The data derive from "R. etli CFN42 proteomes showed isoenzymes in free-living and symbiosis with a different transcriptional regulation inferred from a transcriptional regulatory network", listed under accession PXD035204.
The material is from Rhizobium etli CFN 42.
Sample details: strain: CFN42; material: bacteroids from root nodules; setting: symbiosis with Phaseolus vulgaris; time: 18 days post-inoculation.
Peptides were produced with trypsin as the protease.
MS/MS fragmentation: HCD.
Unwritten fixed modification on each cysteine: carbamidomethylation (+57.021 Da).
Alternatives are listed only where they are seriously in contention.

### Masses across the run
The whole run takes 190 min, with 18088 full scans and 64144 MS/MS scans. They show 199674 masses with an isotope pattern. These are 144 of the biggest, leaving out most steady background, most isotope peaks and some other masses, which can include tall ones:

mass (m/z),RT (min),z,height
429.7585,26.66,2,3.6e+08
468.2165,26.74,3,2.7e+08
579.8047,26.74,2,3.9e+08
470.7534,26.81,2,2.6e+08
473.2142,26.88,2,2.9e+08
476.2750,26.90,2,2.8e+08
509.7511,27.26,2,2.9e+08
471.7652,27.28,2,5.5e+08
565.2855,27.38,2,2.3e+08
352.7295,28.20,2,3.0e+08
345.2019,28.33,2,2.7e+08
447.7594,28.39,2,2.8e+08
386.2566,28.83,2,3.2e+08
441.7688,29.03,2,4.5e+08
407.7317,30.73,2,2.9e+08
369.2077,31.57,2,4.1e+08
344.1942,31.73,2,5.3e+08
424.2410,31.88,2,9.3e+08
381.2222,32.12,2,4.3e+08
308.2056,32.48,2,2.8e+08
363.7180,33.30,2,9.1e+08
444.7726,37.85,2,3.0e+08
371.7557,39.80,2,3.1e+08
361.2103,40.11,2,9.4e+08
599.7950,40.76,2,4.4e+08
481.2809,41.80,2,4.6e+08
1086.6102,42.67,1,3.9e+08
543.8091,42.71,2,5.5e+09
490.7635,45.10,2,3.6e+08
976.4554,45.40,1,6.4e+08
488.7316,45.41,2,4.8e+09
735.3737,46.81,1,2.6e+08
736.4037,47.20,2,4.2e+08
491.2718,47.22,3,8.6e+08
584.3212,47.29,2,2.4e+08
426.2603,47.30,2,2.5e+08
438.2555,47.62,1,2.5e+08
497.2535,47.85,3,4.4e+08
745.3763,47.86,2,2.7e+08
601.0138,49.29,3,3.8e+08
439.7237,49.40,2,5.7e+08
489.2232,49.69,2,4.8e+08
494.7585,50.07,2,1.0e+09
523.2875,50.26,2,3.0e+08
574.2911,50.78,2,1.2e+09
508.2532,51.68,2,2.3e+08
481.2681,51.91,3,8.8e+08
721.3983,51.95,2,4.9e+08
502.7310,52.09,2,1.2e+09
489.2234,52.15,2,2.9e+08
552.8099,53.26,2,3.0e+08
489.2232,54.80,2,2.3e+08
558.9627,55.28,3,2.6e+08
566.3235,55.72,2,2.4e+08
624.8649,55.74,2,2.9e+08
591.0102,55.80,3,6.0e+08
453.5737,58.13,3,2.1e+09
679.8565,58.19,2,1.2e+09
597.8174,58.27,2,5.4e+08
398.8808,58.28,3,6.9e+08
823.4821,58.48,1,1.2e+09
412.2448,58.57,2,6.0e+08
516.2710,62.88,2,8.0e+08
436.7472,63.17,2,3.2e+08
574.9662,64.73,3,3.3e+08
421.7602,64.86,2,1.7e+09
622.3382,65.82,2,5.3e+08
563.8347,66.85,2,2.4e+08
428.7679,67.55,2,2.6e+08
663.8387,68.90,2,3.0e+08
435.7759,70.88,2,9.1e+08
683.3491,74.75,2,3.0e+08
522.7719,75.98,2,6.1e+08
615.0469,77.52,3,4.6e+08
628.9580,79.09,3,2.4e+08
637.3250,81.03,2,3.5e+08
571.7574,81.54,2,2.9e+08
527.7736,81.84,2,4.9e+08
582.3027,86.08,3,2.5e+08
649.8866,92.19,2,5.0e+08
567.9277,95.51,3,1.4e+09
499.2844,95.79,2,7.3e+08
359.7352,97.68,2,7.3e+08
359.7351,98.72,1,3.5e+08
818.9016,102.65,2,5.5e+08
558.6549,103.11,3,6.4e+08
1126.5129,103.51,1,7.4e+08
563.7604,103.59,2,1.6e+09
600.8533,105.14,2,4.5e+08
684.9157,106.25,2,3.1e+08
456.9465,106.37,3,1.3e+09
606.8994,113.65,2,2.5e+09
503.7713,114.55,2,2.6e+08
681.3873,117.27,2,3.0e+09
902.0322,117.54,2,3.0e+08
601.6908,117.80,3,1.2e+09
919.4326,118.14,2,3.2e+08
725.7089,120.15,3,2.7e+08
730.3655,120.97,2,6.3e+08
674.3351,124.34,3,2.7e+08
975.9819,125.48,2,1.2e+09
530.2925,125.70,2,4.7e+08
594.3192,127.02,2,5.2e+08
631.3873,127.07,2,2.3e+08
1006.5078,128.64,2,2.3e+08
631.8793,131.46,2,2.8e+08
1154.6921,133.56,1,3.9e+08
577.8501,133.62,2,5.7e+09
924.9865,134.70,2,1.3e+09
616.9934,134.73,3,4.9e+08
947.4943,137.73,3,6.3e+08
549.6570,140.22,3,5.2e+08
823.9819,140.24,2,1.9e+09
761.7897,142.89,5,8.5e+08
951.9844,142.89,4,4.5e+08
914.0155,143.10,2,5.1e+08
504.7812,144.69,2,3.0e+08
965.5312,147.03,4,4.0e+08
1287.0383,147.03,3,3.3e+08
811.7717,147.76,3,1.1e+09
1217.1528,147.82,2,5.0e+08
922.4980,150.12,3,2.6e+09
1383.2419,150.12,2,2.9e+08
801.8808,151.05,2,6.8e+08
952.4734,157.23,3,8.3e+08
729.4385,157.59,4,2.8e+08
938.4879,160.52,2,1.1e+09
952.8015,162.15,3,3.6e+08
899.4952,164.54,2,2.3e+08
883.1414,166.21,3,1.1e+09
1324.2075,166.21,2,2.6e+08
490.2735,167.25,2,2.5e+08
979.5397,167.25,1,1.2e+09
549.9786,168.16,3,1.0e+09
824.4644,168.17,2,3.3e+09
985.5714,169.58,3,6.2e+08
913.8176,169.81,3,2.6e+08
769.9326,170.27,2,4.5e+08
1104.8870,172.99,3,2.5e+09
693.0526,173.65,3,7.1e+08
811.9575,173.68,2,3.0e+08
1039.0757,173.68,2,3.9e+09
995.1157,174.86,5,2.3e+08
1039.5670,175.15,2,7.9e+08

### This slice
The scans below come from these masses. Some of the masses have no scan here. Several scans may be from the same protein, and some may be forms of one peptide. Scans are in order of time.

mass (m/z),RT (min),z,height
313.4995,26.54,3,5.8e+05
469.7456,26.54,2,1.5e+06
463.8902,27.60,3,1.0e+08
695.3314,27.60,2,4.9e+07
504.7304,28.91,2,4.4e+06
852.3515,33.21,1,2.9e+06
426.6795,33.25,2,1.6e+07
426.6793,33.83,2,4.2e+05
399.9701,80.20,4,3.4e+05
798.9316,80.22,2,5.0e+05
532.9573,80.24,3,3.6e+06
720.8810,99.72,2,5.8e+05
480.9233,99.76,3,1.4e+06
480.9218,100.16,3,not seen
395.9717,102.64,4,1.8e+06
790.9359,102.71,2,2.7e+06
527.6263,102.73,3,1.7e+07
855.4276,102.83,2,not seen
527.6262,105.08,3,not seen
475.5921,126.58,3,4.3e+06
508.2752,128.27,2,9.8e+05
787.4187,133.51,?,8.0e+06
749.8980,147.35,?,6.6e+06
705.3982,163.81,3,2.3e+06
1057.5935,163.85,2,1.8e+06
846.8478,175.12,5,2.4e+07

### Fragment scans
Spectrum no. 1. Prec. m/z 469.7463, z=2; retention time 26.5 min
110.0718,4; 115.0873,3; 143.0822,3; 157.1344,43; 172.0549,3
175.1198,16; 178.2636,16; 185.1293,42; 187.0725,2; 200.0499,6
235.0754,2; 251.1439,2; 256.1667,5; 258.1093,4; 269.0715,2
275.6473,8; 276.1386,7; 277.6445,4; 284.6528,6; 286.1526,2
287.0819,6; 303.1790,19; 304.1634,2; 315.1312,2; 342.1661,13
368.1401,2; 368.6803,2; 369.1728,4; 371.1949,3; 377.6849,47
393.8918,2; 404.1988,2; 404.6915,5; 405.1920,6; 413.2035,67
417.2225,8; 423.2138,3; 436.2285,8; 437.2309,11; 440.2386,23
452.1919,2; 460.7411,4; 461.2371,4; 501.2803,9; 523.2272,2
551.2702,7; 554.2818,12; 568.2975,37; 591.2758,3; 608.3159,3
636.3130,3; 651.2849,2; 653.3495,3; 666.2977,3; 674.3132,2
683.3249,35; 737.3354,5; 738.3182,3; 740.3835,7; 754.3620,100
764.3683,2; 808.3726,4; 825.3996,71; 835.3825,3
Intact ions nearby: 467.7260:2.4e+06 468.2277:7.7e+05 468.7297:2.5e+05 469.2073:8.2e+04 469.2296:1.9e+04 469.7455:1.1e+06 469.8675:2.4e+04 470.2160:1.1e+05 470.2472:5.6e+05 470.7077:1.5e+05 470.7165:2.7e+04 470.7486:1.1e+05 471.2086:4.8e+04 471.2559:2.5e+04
Proposed sequence: IAADQHQR
Assignment confidence: firm
Source protein: Thioredoxin (trxA2, Q2K362)
Peak annotations:
- 110.0718: imm. H
- 115.0873: internal AA-CO
- 143.0822: internal AA
- 157.1344: a2
- 175.1198: y1
- 185.1293: b2
- 187.0725: internal AD
- 256.1667: b3
- 258.1093: internal AAD
- 276.1386: y4-NH3²⁺
- 284.6528: y4²⁺
- 286.1526: y2-NH3
- 303.1790: y2
- 315.1312: internal ADQ
- 342.1661: y5²⁺
- 368.6803: y6-H2O²⁺
- 369.1728: y6-NH3²⁺
- 371.1949: b4
- 377.6849: y6²⁺
- 404.1988: y7-H2O²⁺
- 404.6915: y7-NH3²⁺
- 413.2035: y7²⁺
- 423.2138: y3-NH3
- 440.2386: y3
- 452.1919: internal ADQH
- 460.7411: p-H2O²⁺
- 461.2371: p-NH3²⁺
- 551.2702: y4-NH3
- 568.2975: y4
- 608.3159: a6
- 636.3130: b6
- 666.2977: y5-NH3
- 683.3249: y5
- 737.3354: y6-NH3
- 754.3620: y6
- 764.3683: b7
- 808.3726: y7-NH3
- 825.3996: y7

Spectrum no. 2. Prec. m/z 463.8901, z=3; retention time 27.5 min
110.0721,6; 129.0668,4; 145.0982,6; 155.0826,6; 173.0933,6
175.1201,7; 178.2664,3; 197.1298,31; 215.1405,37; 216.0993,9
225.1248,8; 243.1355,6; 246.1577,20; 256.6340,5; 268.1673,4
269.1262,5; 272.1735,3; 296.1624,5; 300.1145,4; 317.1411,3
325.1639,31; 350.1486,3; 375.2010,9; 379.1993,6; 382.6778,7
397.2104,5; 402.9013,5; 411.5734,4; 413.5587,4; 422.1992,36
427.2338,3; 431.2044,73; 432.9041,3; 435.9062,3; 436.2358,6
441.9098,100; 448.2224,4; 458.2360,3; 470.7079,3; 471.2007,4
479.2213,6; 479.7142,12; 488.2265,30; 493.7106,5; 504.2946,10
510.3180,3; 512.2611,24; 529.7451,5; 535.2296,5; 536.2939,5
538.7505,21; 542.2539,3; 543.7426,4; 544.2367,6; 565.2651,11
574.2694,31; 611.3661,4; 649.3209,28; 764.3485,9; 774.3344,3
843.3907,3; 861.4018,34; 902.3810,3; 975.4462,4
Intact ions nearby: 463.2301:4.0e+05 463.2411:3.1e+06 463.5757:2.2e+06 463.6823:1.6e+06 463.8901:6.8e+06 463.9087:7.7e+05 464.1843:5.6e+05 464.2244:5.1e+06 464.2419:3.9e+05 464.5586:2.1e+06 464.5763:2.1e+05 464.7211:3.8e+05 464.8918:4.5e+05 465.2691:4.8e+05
Proposed sequence: ELATNPDHHEAR
Assignment confidence: firm
Source protein: Thioredoxin (trxA2, Q2K362)
Peak annotations:
- 110.0721: imm. H
- 145.0982: internal AT-CO
- 155.0826: internal AT-H2O
- 173.0933: internal AT
- 175.1201: y1
- 215.1405: a2
- 216.0993: internal TN
- 225.1248: b2-H2O
- 243.1355: b2
- 246.1577: y2
- 256.6340: y4²⁺
- 296.1624: b3-H2O
- 325.1639: y5²⁺
- 350.1486: internal PDH
- 375.2010: y3
- 382.6778: y6²⁺
- 397.2104: b4-H2O
- 422.1992: y7-H2O²⁺
- 431.2044: y7²⁺
- 479.2213: y8-H2O²⁺
- 479.7142: y8-NH3²⁺
- 488.2265: y8²⁺
- 512.2611: y4
- 529.7451: y9-H2O²⁺
- 538.7505: y9²⁺
- 565.2651: y10-H2O²⁺
- 574.2694: y10²⁺
- 649.3209: y5
- 764.3485: y6
- 843.3907: y7-H2O
- 861.4018: y7
- 975.4462: y8

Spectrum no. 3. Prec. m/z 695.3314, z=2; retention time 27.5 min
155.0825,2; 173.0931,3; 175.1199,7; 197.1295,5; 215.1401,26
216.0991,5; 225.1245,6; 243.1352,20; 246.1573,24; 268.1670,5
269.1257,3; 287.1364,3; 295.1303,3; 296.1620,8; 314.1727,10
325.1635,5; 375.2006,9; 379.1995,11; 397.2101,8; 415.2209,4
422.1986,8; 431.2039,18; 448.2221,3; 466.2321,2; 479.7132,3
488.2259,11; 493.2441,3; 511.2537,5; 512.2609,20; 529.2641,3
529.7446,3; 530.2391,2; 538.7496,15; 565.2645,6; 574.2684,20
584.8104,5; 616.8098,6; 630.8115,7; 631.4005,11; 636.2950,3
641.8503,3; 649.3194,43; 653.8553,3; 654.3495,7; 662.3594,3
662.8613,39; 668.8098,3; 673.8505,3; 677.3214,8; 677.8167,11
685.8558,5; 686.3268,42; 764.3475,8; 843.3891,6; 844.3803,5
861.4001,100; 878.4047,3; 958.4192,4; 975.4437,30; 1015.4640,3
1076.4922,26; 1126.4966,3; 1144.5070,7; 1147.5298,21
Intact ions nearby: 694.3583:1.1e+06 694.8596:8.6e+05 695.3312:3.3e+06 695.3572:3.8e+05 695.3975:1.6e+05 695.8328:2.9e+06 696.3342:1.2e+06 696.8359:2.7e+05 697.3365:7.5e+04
Same neutral mass as scan 2, in a different charge state and at about the same time. Recurring here: scan 2's y5, y6, y7, y7²⁺, y8, y8²⁺, y9²⁺ and y10²⁺.
Proposed sequence: ELATNPDHHEAR
Assignment confidence: firm
Source protein: Thioredoxin (trxA2, Q2K362)
Peak annotations:
- 155.0825: internal AT-H2O
- 173.0931: internal AT
- 175.1199: y1
- 215.1401: a2
- 216.0991: internal TN
- 225.1245: b2-H2O
- 243.1352: b2
- 246.1573: y2
- 269.1257: internal ATN-H2O
- 287.1364: internal ATN
- 296.1620: b3-H2O
- 314.1727: b3
- 375.2006: y3
- 397.2101: b4-H2O
- 415.2209: b4
- 422.1986: y7-H2O²⁺
- 431.2039: y7²⁺
- 479.7132: y8-NH3²⁺
- 488.2259: y8²⁺
- 511.2537: b5-H2O
- 512.2609: y4
- 529.2641: b5
- 529.7446: y9-H2O²⁺
- 530.2391: y9-NH3²⁺
- 538.7496: y9²⁺
- 565.2645: y10-H2O²⁺
- 574.2684: y10²⁺
- 630.8115: y11²⁺
- 649.3194: y5
- 686.3268: p-H2O²⁺
- 764.3475: y6
- 843.3891: y7-H2O
- 844.3803: y7-NH3
- 861.4001: y7
- 878.4047: b8
- 958.4192: y8-NH3
- 975.4437: y8
- 1015.4640: b9
- 1076.4922: y9
- 1126.4966: b10-H2O
- 1144.5070: b10
- 1147.5298: y10

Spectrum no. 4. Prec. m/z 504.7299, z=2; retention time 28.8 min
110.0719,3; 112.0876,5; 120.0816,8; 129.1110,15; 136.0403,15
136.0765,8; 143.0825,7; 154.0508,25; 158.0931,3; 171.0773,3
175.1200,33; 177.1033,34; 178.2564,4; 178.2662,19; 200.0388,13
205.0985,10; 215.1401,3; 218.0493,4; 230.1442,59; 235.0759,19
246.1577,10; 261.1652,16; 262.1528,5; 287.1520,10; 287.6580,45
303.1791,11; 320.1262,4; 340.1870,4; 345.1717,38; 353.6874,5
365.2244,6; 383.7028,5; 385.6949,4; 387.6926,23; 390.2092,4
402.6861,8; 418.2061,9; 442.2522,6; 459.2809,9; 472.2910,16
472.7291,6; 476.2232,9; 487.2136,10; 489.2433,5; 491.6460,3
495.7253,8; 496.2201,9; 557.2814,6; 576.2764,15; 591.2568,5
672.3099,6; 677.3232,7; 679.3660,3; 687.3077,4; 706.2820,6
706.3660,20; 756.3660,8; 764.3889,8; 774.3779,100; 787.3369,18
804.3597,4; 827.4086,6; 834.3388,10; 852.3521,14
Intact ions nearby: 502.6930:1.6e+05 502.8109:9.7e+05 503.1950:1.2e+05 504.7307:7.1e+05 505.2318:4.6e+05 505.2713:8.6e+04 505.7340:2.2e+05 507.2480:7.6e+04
Proposed sequence: no confident match

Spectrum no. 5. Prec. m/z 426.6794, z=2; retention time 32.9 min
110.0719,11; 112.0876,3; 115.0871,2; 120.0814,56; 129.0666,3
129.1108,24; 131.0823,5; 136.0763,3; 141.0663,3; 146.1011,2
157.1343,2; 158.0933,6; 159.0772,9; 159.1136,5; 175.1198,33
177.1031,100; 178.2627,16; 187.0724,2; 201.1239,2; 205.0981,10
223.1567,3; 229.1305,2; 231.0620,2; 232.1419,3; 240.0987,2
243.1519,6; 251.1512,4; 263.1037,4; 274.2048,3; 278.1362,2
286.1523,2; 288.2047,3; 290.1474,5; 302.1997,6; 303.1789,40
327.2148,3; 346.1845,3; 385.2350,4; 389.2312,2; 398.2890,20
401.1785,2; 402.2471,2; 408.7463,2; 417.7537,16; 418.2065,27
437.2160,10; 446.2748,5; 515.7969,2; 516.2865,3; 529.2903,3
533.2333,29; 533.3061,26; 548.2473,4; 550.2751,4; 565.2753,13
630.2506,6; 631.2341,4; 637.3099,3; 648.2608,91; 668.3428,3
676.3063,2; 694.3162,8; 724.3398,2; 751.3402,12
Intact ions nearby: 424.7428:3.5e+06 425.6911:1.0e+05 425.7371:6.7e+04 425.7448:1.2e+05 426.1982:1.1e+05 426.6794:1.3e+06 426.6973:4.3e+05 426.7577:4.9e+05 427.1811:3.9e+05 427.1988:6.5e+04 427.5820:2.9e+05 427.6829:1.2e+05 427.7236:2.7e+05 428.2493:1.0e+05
Proposed sequence: GFDDDGAR
Assignment confidence: firm
Source protein: Thioredoxin (trxA2, Q2K362)
Peak annotations:
- 112.0876: imm. R-NH3
- 120.0814: imm. F
- 129.0666: internal GA
- 158.0933: y1-NH3
- 175.1198: y1
- 177.1031: a2
- 205.0981: b2
- 229.1305: y2-NH3
- 231.0620: internal DD
- 263.1037: internal FD
- 286.1523: y3-NH3
- 303.1789: y3
- 401.1785: y4-NH3
- 418.2065: y4
- 533.2333: y5
- 630.2506: y6-H2O
- 631.2341: y6-NH3
- 648.2608: y6
Probably mixed in: TGEQFDR, charge 2, m/z 426.70; its peaks: b2 159.0772, y2 290.1474, y3 437.2160, y4 565.2753, y5 694.3162, y6 751.3402

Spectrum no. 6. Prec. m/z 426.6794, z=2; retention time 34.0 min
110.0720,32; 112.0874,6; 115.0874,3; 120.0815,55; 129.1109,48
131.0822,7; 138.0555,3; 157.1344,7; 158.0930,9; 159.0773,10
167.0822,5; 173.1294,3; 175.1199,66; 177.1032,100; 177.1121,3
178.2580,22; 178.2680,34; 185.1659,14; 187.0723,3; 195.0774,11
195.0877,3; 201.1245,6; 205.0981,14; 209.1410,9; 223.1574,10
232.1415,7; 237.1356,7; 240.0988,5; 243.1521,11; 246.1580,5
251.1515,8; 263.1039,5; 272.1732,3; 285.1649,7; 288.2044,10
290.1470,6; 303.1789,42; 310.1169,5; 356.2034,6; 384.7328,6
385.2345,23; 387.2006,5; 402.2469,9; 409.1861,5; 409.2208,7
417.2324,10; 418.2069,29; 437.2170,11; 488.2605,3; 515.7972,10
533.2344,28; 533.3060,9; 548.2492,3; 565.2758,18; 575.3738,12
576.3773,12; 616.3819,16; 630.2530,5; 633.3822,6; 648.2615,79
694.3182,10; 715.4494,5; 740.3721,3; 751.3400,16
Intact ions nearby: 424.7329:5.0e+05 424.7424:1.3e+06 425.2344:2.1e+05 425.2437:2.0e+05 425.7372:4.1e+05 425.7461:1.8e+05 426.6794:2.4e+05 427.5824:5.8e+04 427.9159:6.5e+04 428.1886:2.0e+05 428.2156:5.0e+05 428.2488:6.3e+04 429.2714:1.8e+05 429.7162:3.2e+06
The same precursor as scan 5. The peaks in common include that scan's b2, y1, y3, y4, y5 and y6.
Proposed sequence: GFDDDGAR
Assignment confidence: firm
Source protein: Thioredoxin (trxA2, Q2K362)
Peak annotations:
- 112.0874: imm. R-NH3
- 120.0815: imm. F
- 158.0930: y1-NH3
- 175.1199: y1
- 177.1032: a2
- 205.0981: b2
- 246.1580: y2
- 263.1039: internal FD
- 303.1789: y3
- 418.2069: y4
- 533.2344: y5
- 630.2530: y6-H2O
- 648.2615: y6

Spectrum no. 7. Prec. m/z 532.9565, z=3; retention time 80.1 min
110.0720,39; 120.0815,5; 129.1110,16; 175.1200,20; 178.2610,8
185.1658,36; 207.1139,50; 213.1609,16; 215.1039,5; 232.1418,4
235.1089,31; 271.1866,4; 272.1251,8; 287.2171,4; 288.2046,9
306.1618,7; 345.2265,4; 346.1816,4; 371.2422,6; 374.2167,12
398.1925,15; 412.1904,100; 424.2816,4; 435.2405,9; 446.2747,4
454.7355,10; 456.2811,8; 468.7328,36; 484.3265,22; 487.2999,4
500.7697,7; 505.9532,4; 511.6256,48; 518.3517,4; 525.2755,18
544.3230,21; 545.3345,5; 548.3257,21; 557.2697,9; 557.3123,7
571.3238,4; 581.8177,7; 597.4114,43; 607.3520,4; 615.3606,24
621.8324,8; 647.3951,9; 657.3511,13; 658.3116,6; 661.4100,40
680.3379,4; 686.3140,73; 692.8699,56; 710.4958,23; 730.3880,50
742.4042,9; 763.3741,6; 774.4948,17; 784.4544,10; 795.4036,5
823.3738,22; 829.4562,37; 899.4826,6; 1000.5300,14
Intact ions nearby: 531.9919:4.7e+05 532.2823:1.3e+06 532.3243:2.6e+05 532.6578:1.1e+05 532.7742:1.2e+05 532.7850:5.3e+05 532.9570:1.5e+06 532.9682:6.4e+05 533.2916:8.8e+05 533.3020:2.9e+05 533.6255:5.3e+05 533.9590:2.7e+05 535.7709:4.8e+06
Proposed sequence: REEAAEHLLLIM[Oxidation]R
Assignment confidence: firm
Source protein: Thioredoxin (trxA2, Q2K362)
Peak annotations:
- 110.0720: imm. H
- 175.1200: y1
- 235.1089: b4-NH3²⁺
- 272.1251: internal EAA
- 371.2422: y3-CH4SO
- 412.1904: b7²⁺
- 424.2816: y7-CH4SO²⁺
- 435.2405: y3
- 456.2811: y7²⁺
- 468.7328: b8²⁺
- 484.3265: y4-CH4SO
- 487.2999: internal LLIM[Oxidation]
- 511.6256: p-CH4SO³⁺
- 525.2755: b9²⁺
- 548.3257: y4
- 557.2697: b5
- 581.8177: b10²⁺
- 597.4114: y5-CH4SO
- 661.4100: y5
- 686.3140: b6
- 710.4958: y6-CH4SO
- 774.4948: y6
- 823.3738: b7

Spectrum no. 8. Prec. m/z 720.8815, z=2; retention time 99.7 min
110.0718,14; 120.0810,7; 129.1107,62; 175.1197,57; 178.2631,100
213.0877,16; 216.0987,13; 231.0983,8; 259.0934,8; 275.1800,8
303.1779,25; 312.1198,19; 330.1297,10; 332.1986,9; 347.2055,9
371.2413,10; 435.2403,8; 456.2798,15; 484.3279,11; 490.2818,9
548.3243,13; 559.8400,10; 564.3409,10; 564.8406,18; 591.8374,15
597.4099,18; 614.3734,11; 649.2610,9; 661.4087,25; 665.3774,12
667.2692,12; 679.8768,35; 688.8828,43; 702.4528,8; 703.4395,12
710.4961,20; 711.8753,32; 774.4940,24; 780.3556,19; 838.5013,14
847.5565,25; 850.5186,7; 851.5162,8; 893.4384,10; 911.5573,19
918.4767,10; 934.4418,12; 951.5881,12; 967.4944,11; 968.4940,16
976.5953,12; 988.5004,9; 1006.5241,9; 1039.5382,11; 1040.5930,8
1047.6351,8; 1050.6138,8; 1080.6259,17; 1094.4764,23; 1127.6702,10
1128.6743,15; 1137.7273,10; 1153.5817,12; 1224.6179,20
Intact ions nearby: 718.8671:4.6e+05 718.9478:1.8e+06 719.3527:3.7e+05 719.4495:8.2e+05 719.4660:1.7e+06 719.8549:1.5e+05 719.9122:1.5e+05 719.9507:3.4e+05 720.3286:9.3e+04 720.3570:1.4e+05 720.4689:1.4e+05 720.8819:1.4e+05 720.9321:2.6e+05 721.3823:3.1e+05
Relative to scan 7, this peptide measures about 156.10 Da lighter. Recurring here: that scan's y1, y3, y4, y5, y6 and y7²⁺. Moved by the same mass: scan 7's b7 to 667.2692 (b6 here).
Proposed sequence: EEAAEHLLLIM[Oxidation]R
Assignment confidence: firm
Source protein: Thioredoxin (trxA2, Q2K362)
Peak annotations:
- 110.0718: imm. H
- 175.1197: y1
- 231.0983: a2
- 259.0934: b2
- 312.1198: b3-H2O
- 330.1297: b3
- 371.2413: y3-CH4SO
- 435.2403: y3
- 456.2798: y7²⁺
- 484.3279: y4-CH4SO
- 548.3243: y4
- 559.8400: y10-CH4SO²⁺
- 591.8374: y10²⁺
- 597.4099: y5-CH4SO
- 649.2610: b6-H2O
- 661.4087: y5
- 667.2692: b6
- 688.8828: p-CH4SO²⁺
- 710.4961: y6-CH4SO
- 711.8753: p-H2O²⁺
- 774.4940: y6
- 780.3556: b7
- 847.5565: y7-CH4SO
- 893.4384: b8
- 911.5573: y7
- 976.5953: y8-CH4SO
- 1006.5241: b9
- 1040.5930: y8
- 1047.6351: y9-CH4SO

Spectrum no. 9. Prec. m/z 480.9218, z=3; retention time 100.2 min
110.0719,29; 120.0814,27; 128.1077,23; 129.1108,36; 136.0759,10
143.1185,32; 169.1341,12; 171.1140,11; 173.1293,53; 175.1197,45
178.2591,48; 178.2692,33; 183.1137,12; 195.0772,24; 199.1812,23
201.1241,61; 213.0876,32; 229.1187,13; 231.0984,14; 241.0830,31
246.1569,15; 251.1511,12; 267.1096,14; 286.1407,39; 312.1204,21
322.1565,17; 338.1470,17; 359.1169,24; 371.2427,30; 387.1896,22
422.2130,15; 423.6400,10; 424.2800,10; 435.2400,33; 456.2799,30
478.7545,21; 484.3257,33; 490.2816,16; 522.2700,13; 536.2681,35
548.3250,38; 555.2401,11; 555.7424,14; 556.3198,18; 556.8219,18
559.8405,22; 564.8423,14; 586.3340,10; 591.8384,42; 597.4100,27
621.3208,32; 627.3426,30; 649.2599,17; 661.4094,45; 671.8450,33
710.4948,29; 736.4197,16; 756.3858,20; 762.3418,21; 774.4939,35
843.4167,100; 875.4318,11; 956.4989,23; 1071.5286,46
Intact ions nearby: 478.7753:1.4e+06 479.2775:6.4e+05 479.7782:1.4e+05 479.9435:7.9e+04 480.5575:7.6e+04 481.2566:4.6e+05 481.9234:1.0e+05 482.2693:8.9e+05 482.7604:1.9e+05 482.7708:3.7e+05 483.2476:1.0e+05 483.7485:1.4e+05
Same neutral mass as scan 8, at another charge and at about the same time. Recurring here: that scan's y1, y3, y4, y5, y6, y7²⁺ and y10²⁺.
Proposed sequence: EEAAEHLLLIM[Oxidation]R
Assignment confidence: firm
Source protein: Thioredoxin (trxA2, Q2K362)
Peak annotations:
- 110.0719: imm. H
- 175.1197: y1
- 231.0984: a2
- 241.0830: b2-H2O
- 312.1204: b3-H2O
- 322.1565: y2
- 338.1470: internal AEH
- 371.2427: y3-CH4SO
- 424.2800: y7-CH4SO²⁺
- 435.2400: y3
- 456.2799: y7²⁺
- 484.3257: y4-CH4SO
- 548.3250: y4
- 556.3198: y9²⁺
- 556.8219: y9²⁺ isotope
- 559.8405: y10-CH4SO²⁺
- 591.8384: y10²⁺
- 597.4100: y5-CH4SO
- 649.2599: b6-H2O
- 661.4094: y5
- 710.4948: y6-CH4SO
- 762.3418: b7-H2O
- 774.4939: y6
- 875.4318: b8-H2O

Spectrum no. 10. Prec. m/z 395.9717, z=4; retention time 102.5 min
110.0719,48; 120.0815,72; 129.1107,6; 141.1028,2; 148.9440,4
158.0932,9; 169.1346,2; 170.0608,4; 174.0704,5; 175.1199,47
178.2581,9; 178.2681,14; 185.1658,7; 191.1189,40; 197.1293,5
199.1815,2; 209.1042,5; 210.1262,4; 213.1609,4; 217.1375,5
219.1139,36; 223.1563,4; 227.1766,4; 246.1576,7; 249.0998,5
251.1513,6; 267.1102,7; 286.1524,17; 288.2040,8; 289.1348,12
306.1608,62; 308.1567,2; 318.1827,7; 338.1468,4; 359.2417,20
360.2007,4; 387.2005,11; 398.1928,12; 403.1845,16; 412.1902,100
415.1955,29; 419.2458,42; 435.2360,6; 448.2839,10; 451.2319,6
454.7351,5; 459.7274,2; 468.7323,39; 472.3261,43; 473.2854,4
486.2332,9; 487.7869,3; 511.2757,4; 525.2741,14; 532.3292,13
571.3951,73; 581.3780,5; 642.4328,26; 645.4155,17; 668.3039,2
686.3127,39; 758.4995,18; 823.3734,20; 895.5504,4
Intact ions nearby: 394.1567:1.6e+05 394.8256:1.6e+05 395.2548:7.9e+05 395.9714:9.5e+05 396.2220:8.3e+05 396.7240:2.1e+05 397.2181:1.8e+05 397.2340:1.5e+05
Compared with scan 7, the neutral mass is about 15.99 Da lighter. The peaks in common include scan 7's b6, b7, b7²⁺, b8²⁺, b9²⁺ and y1. Shifted by that mass, divided by the ion's charge: that scan's y3 to 419.2458, y4 to 532.3292, y5 to 645.4155, y6 to 758.4995, y7²⁺ to 448.2839.
Proposed sequence: REEAAEHLLLIMR
Assignment confidence: firm
Source protein: Thioredoxin (trxA2, Q2K362)
Peak annotations:
- 110.0719: imm. H
- 158.0932: y1-NH3
- 175.1199: y1
- 199.1815: internal LL-CO
- 210.1262: y3²⁺
- 223.1563: internal HL-CO
- 227.1766: internal LL
- 249.0998: internal EH-H2O
- 251.1513: internal HL
- 267.1102: internal EH
- 286.1524: b2
- 289.1348: y2-NH3
- 306.1608: y2
- 338.1468: internal AEH
- 387.2005: a3
- 403.1845: b7-H2O²⁺
- 412.1902: b7²⁺
- 415.1955: b3
- 419.2458: y3
- 448.2839: y7²⁺
- 451.2319: internal AEHL
- 459.7274: b8-H2O²⁺
- 468.7323: b8²⁺
- 486.2332: b4
- 525.2741: b9²⁺
- 532.3292: y4
- 645.4155: y5
- 668.3039: b6-H2O
- 686.3127: b6
- 758.4995: y6
- 823.3734: b7
- 895.5504: y7
Probably mixed in: FAVLLAR, charge 2, m/z 395.25; its peaks: b2 219.1139, y2 246.1576, b3 318.1827, y3 359.2417, y4 472.3261, y5 571.3951, y6 642.4328

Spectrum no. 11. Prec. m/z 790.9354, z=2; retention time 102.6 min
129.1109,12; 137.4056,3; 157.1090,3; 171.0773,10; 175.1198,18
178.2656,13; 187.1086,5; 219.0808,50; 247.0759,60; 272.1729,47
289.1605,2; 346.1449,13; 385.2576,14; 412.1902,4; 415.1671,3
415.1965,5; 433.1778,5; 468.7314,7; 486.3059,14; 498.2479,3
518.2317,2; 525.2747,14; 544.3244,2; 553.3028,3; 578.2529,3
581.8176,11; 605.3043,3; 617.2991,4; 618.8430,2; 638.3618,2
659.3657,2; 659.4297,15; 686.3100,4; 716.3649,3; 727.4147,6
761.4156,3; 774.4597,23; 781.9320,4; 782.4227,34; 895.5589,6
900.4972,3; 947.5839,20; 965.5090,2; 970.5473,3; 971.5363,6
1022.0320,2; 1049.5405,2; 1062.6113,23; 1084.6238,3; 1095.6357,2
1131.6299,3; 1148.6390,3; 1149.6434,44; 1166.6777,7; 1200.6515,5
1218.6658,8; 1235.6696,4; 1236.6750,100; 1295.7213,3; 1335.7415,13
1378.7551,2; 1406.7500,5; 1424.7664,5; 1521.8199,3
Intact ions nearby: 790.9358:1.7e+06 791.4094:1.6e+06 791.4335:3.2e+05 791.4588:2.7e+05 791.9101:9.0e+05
Same neutral mass as scan 10, at another charge and at about the same time. Recurring here: that scan's b3, b6, b7²⁺, b8²⁺, b9²⁺, y1 and y7.
Proposed sequence: REEAAEHLLLIMR
Assignment confidence: firm
Source protein: Thioredoxin (trxA2, Q2K362)
Peak annotations:
- 157.1090: y1-H2O
- 175.1198: y1
- 412.1902: b7²⁺
- 415.1965: b3
- 468.7314: b8²⁺
- 525.2747: b9²⁺
- 581.8176: b10²⁺
- 638.3618: b11²⁺
- 686.3100: b6
- 781.9320: p-H2O²⁺
- 782.4227: p-NH3²⁺
- 895.5589: y7
- 1049.5405: b9
- 1095.6357: y9
- 1149.6434: y10-NH3
- 1166.6777: y10
- 1295.7213: y11
- 1378.7551: a12
- 1406.7500: b12
- 1424.7664: y12

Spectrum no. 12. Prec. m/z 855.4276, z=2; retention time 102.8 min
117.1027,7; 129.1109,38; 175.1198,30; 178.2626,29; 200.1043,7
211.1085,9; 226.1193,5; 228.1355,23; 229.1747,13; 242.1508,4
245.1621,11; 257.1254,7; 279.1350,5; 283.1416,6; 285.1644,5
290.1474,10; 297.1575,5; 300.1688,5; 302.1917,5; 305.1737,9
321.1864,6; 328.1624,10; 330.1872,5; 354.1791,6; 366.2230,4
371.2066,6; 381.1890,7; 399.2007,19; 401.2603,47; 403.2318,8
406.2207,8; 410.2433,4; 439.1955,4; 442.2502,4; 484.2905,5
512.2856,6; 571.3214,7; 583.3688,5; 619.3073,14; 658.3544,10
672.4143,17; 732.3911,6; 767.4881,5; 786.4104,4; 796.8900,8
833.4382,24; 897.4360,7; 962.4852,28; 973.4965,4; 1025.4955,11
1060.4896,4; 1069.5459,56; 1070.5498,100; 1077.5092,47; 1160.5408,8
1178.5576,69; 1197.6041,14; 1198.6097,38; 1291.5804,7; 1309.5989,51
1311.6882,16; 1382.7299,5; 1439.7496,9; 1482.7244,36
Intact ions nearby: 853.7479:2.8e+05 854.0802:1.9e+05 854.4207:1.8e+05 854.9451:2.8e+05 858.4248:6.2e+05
Proposed sequence: unidentified

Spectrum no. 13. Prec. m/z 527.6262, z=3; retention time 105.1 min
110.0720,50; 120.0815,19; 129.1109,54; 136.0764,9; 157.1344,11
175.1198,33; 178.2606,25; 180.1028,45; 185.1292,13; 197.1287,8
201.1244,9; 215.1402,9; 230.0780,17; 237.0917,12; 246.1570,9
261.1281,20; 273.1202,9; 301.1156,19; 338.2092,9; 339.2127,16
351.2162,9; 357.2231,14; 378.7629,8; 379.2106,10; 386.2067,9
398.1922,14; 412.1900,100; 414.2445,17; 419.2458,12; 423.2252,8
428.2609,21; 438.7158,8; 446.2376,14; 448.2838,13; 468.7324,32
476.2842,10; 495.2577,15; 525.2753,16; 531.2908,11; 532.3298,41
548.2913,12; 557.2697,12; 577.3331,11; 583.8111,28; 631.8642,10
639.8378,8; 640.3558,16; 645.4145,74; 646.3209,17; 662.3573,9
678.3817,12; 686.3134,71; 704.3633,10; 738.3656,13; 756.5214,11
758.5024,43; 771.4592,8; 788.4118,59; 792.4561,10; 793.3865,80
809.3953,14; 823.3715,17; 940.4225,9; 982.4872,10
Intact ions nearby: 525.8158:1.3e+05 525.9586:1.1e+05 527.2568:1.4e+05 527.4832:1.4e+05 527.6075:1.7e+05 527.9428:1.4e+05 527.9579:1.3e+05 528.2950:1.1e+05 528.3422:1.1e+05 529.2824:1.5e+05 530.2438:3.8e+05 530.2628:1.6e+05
Same neutral mass as scan 11, in a different charge state, but 3 min later. The peaks in common include that scan's b6, b7²⁺, b8²⁺, b9²⁺ and y1.
Proposed sequence: REEAAEHLLLIMR
Assignment confidence: firm
Source protein: Thioredoxin (trxA2, Q2K362)
Peak annotations:
- 110.0720: imm. H
- 175.1198: y1
- 412.1900: b7²⁺
- 419.2458: y3
- 448.2838: y7²⁺
- 468.7324: b8²⁺
- 525.2753: b9²⁺
- 532.3298: y4
- 557.2697: b5
- 645.4145: y5
- 686.3134: b6
- 758.5024: y6
- 823.3715: b7

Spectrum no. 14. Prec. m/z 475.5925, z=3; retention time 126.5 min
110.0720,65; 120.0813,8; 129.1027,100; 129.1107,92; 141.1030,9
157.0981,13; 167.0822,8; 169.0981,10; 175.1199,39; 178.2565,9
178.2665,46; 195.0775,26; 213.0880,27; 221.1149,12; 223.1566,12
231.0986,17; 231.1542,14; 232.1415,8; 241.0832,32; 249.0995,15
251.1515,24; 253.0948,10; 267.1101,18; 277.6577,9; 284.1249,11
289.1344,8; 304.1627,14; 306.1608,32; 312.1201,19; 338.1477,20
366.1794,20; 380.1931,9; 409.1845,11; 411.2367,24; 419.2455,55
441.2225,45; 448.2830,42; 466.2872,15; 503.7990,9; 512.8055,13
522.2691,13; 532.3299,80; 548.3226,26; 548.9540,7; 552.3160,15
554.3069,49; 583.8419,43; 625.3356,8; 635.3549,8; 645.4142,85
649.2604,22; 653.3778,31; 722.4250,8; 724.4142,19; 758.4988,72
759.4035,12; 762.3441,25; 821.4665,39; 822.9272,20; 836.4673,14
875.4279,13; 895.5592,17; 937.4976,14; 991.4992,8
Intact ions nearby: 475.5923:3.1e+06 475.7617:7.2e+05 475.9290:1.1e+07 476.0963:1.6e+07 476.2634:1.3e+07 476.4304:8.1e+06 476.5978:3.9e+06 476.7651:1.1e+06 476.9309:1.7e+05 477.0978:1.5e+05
Against scan 9, this peptide measures about 15.99 Da lighter. Recurring here: scan 9's y1. Moved by the same mass: that scan's y2 to 306.1608, y3 to 419.2455, y4 to 532.3299, y5 to 645.4142, y6 to 758.4988.
Proposed sequence: EEAAEHLLLIMR
Assignment confidence: firm
Source protein: Thioredoxin (trxA2, Q2K362)
Peak annotations:
- 110.0720: imm. H
- 175.1199: y1
- 223.1566: internal HL-CO
- 231.0986: a2
- 241.0832: b2-H2O
- 249.0995: internal EH-H2O
- 251.1515: internal HL
- 267.1101: internal EH
- 289.1344: y2-NH3
- 306.1608: y2
- 312.1201: b3-H2O
- 338.1477: internal AEH
- 380.1931: internal EHL
- 409.1845: internal AAEH
- 419.2455: y3
- 448.2830: y7²⁺
- 503.7990: y8-H2O²⁺
- 512.8055: y8²⁺
- 532.3299: y4
- 548.3226: y9²⁺
- 583.8419: y10²⁺
- 645.4142: y5
- 649.2604: b6-H2O
- 758.4988: y6
- 762.3441: b7-H2O
- 875.4279: b8-H2O
- 895.5592: y7

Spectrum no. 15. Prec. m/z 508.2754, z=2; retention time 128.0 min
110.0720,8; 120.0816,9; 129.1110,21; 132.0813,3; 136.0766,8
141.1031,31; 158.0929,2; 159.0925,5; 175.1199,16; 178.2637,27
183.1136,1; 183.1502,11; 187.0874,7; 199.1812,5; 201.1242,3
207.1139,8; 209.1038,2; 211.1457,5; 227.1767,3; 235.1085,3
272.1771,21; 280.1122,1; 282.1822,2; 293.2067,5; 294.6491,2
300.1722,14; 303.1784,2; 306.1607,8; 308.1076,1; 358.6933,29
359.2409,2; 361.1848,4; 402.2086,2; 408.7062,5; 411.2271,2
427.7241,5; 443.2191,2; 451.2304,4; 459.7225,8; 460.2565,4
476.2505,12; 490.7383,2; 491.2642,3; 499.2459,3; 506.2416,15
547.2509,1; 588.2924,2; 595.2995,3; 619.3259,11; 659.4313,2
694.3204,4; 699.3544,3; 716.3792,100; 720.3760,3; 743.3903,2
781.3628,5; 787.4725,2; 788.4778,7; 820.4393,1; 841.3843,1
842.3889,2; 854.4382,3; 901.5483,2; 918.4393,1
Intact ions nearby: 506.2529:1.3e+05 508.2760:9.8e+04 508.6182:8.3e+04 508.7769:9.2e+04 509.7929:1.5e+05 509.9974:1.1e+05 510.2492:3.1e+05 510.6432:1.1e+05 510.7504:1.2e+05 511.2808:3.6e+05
Proposed sequence: IWPLAEMR
Assignment confidence: firm
Source protein: Hypothetical conserved protein (RHE_CH01596, Q2K9T8)
Peak annotations:
- 158.0929: y1-NH3
- 159.0925: imm. W
- 175.1199: y1
- 183.1502: internal PL-CO
- 211.1457: internal PL
- 272.1771: a2
- 282.1822: internal PLA
- 300.1722: b2
- 306.1607: y2
- 358.6933: y6²⁺
- 411.2271: internal PLAE
- 443.2191: y7-NH3²⁺
- 506.2416: y4
- 619.3259: y5
- 699.3544: y6-NH3
- 716.3792: y6

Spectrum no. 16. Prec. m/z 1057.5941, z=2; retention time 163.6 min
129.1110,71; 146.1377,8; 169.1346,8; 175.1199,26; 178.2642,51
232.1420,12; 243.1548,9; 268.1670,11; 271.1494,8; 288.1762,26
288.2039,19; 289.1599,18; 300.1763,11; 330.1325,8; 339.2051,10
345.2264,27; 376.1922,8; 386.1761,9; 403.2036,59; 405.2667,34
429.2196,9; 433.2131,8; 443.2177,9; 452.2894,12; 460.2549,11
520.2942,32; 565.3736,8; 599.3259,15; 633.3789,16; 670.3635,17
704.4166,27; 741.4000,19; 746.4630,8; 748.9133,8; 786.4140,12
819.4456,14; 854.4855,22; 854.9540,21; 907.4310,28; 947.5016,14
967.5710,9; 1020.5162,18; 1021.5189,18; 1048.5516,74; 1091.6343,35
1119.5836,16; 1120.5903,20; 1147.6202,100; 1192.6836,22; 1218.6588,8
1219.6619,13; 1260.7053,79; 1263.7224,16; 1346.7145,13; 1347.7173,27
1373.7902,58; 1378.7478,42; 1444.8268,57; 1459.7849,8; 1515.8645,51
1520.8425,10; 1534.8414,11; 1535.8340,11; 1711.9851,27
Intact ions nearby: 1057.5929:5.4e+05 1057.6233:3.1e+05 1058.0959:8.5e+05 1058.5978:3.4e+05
Proposed sequence: no peptide assigned

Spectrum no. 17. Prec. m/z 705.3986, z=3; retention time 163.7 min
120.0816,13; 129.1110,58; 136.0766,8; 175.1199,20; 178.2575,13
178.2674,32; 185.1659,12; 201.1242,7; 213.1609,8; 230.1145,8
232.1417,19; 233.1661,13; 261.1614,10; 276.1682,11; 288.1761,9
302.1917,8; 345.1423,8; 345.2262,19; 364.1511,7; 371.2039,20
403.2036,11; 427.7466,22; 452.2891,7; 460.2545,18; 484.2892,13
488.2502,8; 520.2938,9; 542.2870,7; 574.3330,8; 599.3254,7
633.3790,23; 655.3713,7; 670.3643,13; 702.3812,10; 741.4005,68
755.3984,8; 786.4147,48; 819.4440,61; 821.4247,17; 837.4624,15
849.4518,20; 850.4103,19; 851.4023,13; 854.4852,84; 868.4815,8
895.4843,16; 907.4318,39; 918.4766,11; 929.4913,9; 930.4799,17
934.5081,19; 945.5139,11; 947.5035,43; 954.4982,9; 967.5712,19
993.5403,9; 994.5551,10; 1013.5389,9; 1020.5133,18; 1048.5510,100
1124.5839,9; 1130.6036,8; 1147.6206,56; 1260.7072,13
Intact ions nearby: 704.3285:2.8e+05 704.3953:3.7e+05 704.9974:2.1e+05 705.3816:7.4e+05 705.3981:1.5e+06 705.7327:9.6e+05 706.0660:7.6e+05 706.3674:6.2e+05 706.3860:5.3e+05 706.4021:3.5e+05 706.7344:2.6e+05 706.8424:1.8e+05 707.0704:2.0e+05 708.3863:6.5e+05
Proposed sequence: GRTLVVATHDPLLAARMHR
Assignment confidence: speculative
Could also be: GRTLVVATHPDLLAARMHR (speculative)
These differ by one swap of neighbours.
Source protein: Putative ABC transporter involved in cytochrome bd biosynthesis, ATP-binding protein (RHECIAT_PC0000177, B3Q4X7), if the peptide is right
Peak annotations for the leading candidate:
- 175.1199: y1
- 371.2039: y6²⁺
- 427.7466: y7²⁺
- 484.2892: y8²⁺
- 599.3254: y4
- 670.3643: y5
- 741.4005: y6
- 837.4624: y7-NH3
- 854.4852: y7
- 967.5712: y8
- 1130.6036: b11-NH3
- 1260.7072: b12

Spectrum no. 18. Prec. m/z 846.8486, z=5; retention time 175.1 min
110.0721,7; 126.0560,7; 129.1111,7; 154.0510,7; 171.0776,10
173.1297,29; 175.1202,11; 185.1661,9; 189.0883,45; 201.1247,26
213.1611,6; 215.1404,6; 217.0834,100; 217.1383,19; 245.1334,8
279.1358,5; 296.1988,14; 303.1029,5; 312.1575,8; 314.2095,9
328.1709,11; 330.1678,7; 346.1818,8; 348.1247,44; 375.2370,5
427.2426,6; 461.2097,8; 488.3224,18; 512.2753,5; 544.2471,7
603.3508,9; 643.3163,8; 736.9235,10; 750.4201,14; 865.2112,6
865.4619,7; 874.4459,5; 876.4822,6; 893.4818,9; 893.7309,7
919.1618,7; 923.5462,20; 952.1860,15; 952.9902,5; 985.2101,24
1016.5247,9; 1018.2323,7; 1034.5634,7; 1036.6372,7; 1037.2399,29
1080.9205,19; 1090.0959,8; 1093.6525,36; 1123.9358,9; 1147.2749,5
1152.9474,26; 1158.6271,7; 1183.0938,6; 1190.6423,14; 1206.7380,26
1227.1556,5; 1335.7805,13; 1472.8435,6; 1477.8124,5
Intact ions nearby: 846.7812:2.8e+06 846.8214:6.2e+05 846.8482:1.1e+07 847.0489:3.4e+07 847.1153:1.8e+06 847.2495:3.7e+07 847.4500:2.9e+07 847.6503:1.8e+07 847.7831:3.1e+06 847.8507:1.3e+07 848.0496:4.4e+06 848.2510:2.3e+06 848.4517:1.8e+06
Proposed sequence: no peptide assigned

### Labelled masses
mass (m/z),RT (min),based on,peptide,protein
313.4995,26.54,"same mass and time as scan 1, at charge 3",IAADQHQR,trxA2
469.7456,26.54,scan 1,IAADQHQR,trxA2
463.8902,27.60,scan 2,ELATNPDHHEAR,trxA2
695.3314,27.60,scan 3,ELATNPDHHEAR,trxA2
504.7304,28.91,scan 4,no label,-
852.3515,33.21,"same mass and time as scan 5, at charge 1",GFDDDGAR,trxA2
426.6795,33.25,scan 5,GFDDDGAR,trxA2
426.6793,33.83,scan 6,GFDDDGAR,trxA2
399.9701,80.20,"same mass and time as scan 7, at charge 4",REEAAEHLLLIM[Oxidation]R,trxA2
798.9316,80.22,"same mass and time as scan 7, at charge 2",REEAAEHLLLIM[Oxidation]R,trxA2
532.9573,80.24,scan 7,REEAAEHLLLIM[Oxidation]R,trxA2
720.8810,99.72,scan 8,EEAAEHLLLIM[Oxidation]R,trxA2
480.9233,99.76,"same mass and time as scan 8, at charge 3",EEAAEHLLLIM[Oxidation]R,trxA2
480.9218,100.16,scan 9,EEAAEHLLLIM[Oxidation]R,trxA2
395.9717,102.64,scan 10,REEAAEHLLLIMR,trxA2
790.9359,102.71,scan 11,REEAAEHLLLIMR,trxA2
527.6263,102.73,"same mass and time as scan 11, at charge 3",REEAAEHLLLIMR,trxA2
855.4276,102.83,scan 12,no label,-
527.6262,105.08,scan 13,REEAAEHLLLIMR,trxA2
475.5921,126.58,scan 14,EEAAEHLLLIMR,trxA2
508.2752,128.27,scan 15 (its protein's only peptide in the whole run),IWPLAEMR,Hypothetical conserved protein (Q2K9T8) (rests on one peptide)
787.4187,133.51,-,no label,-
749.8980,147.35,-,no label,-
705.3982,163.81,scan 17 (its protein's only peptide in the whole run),GRTLVVATHDPLLAARMHR (only a guess),"Putative ABC transporter involved in cytochrome bd biosynthesis, ATP-binding protein (B3Q4X7), if the peptide is right (rests on one peptide)"
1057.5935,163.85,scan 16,no label,-
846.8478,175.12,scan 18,no label,-

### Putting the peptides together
- Scans 1, 2, 3, 5, 6, 7, 8, 9, 10, 11, 13 and 14: 5 peptides of Thioredoxin (trxA2, Q2K362). These scans cover residues 197-204, 247-258, 271-283 and 287-294 of its 324 residues.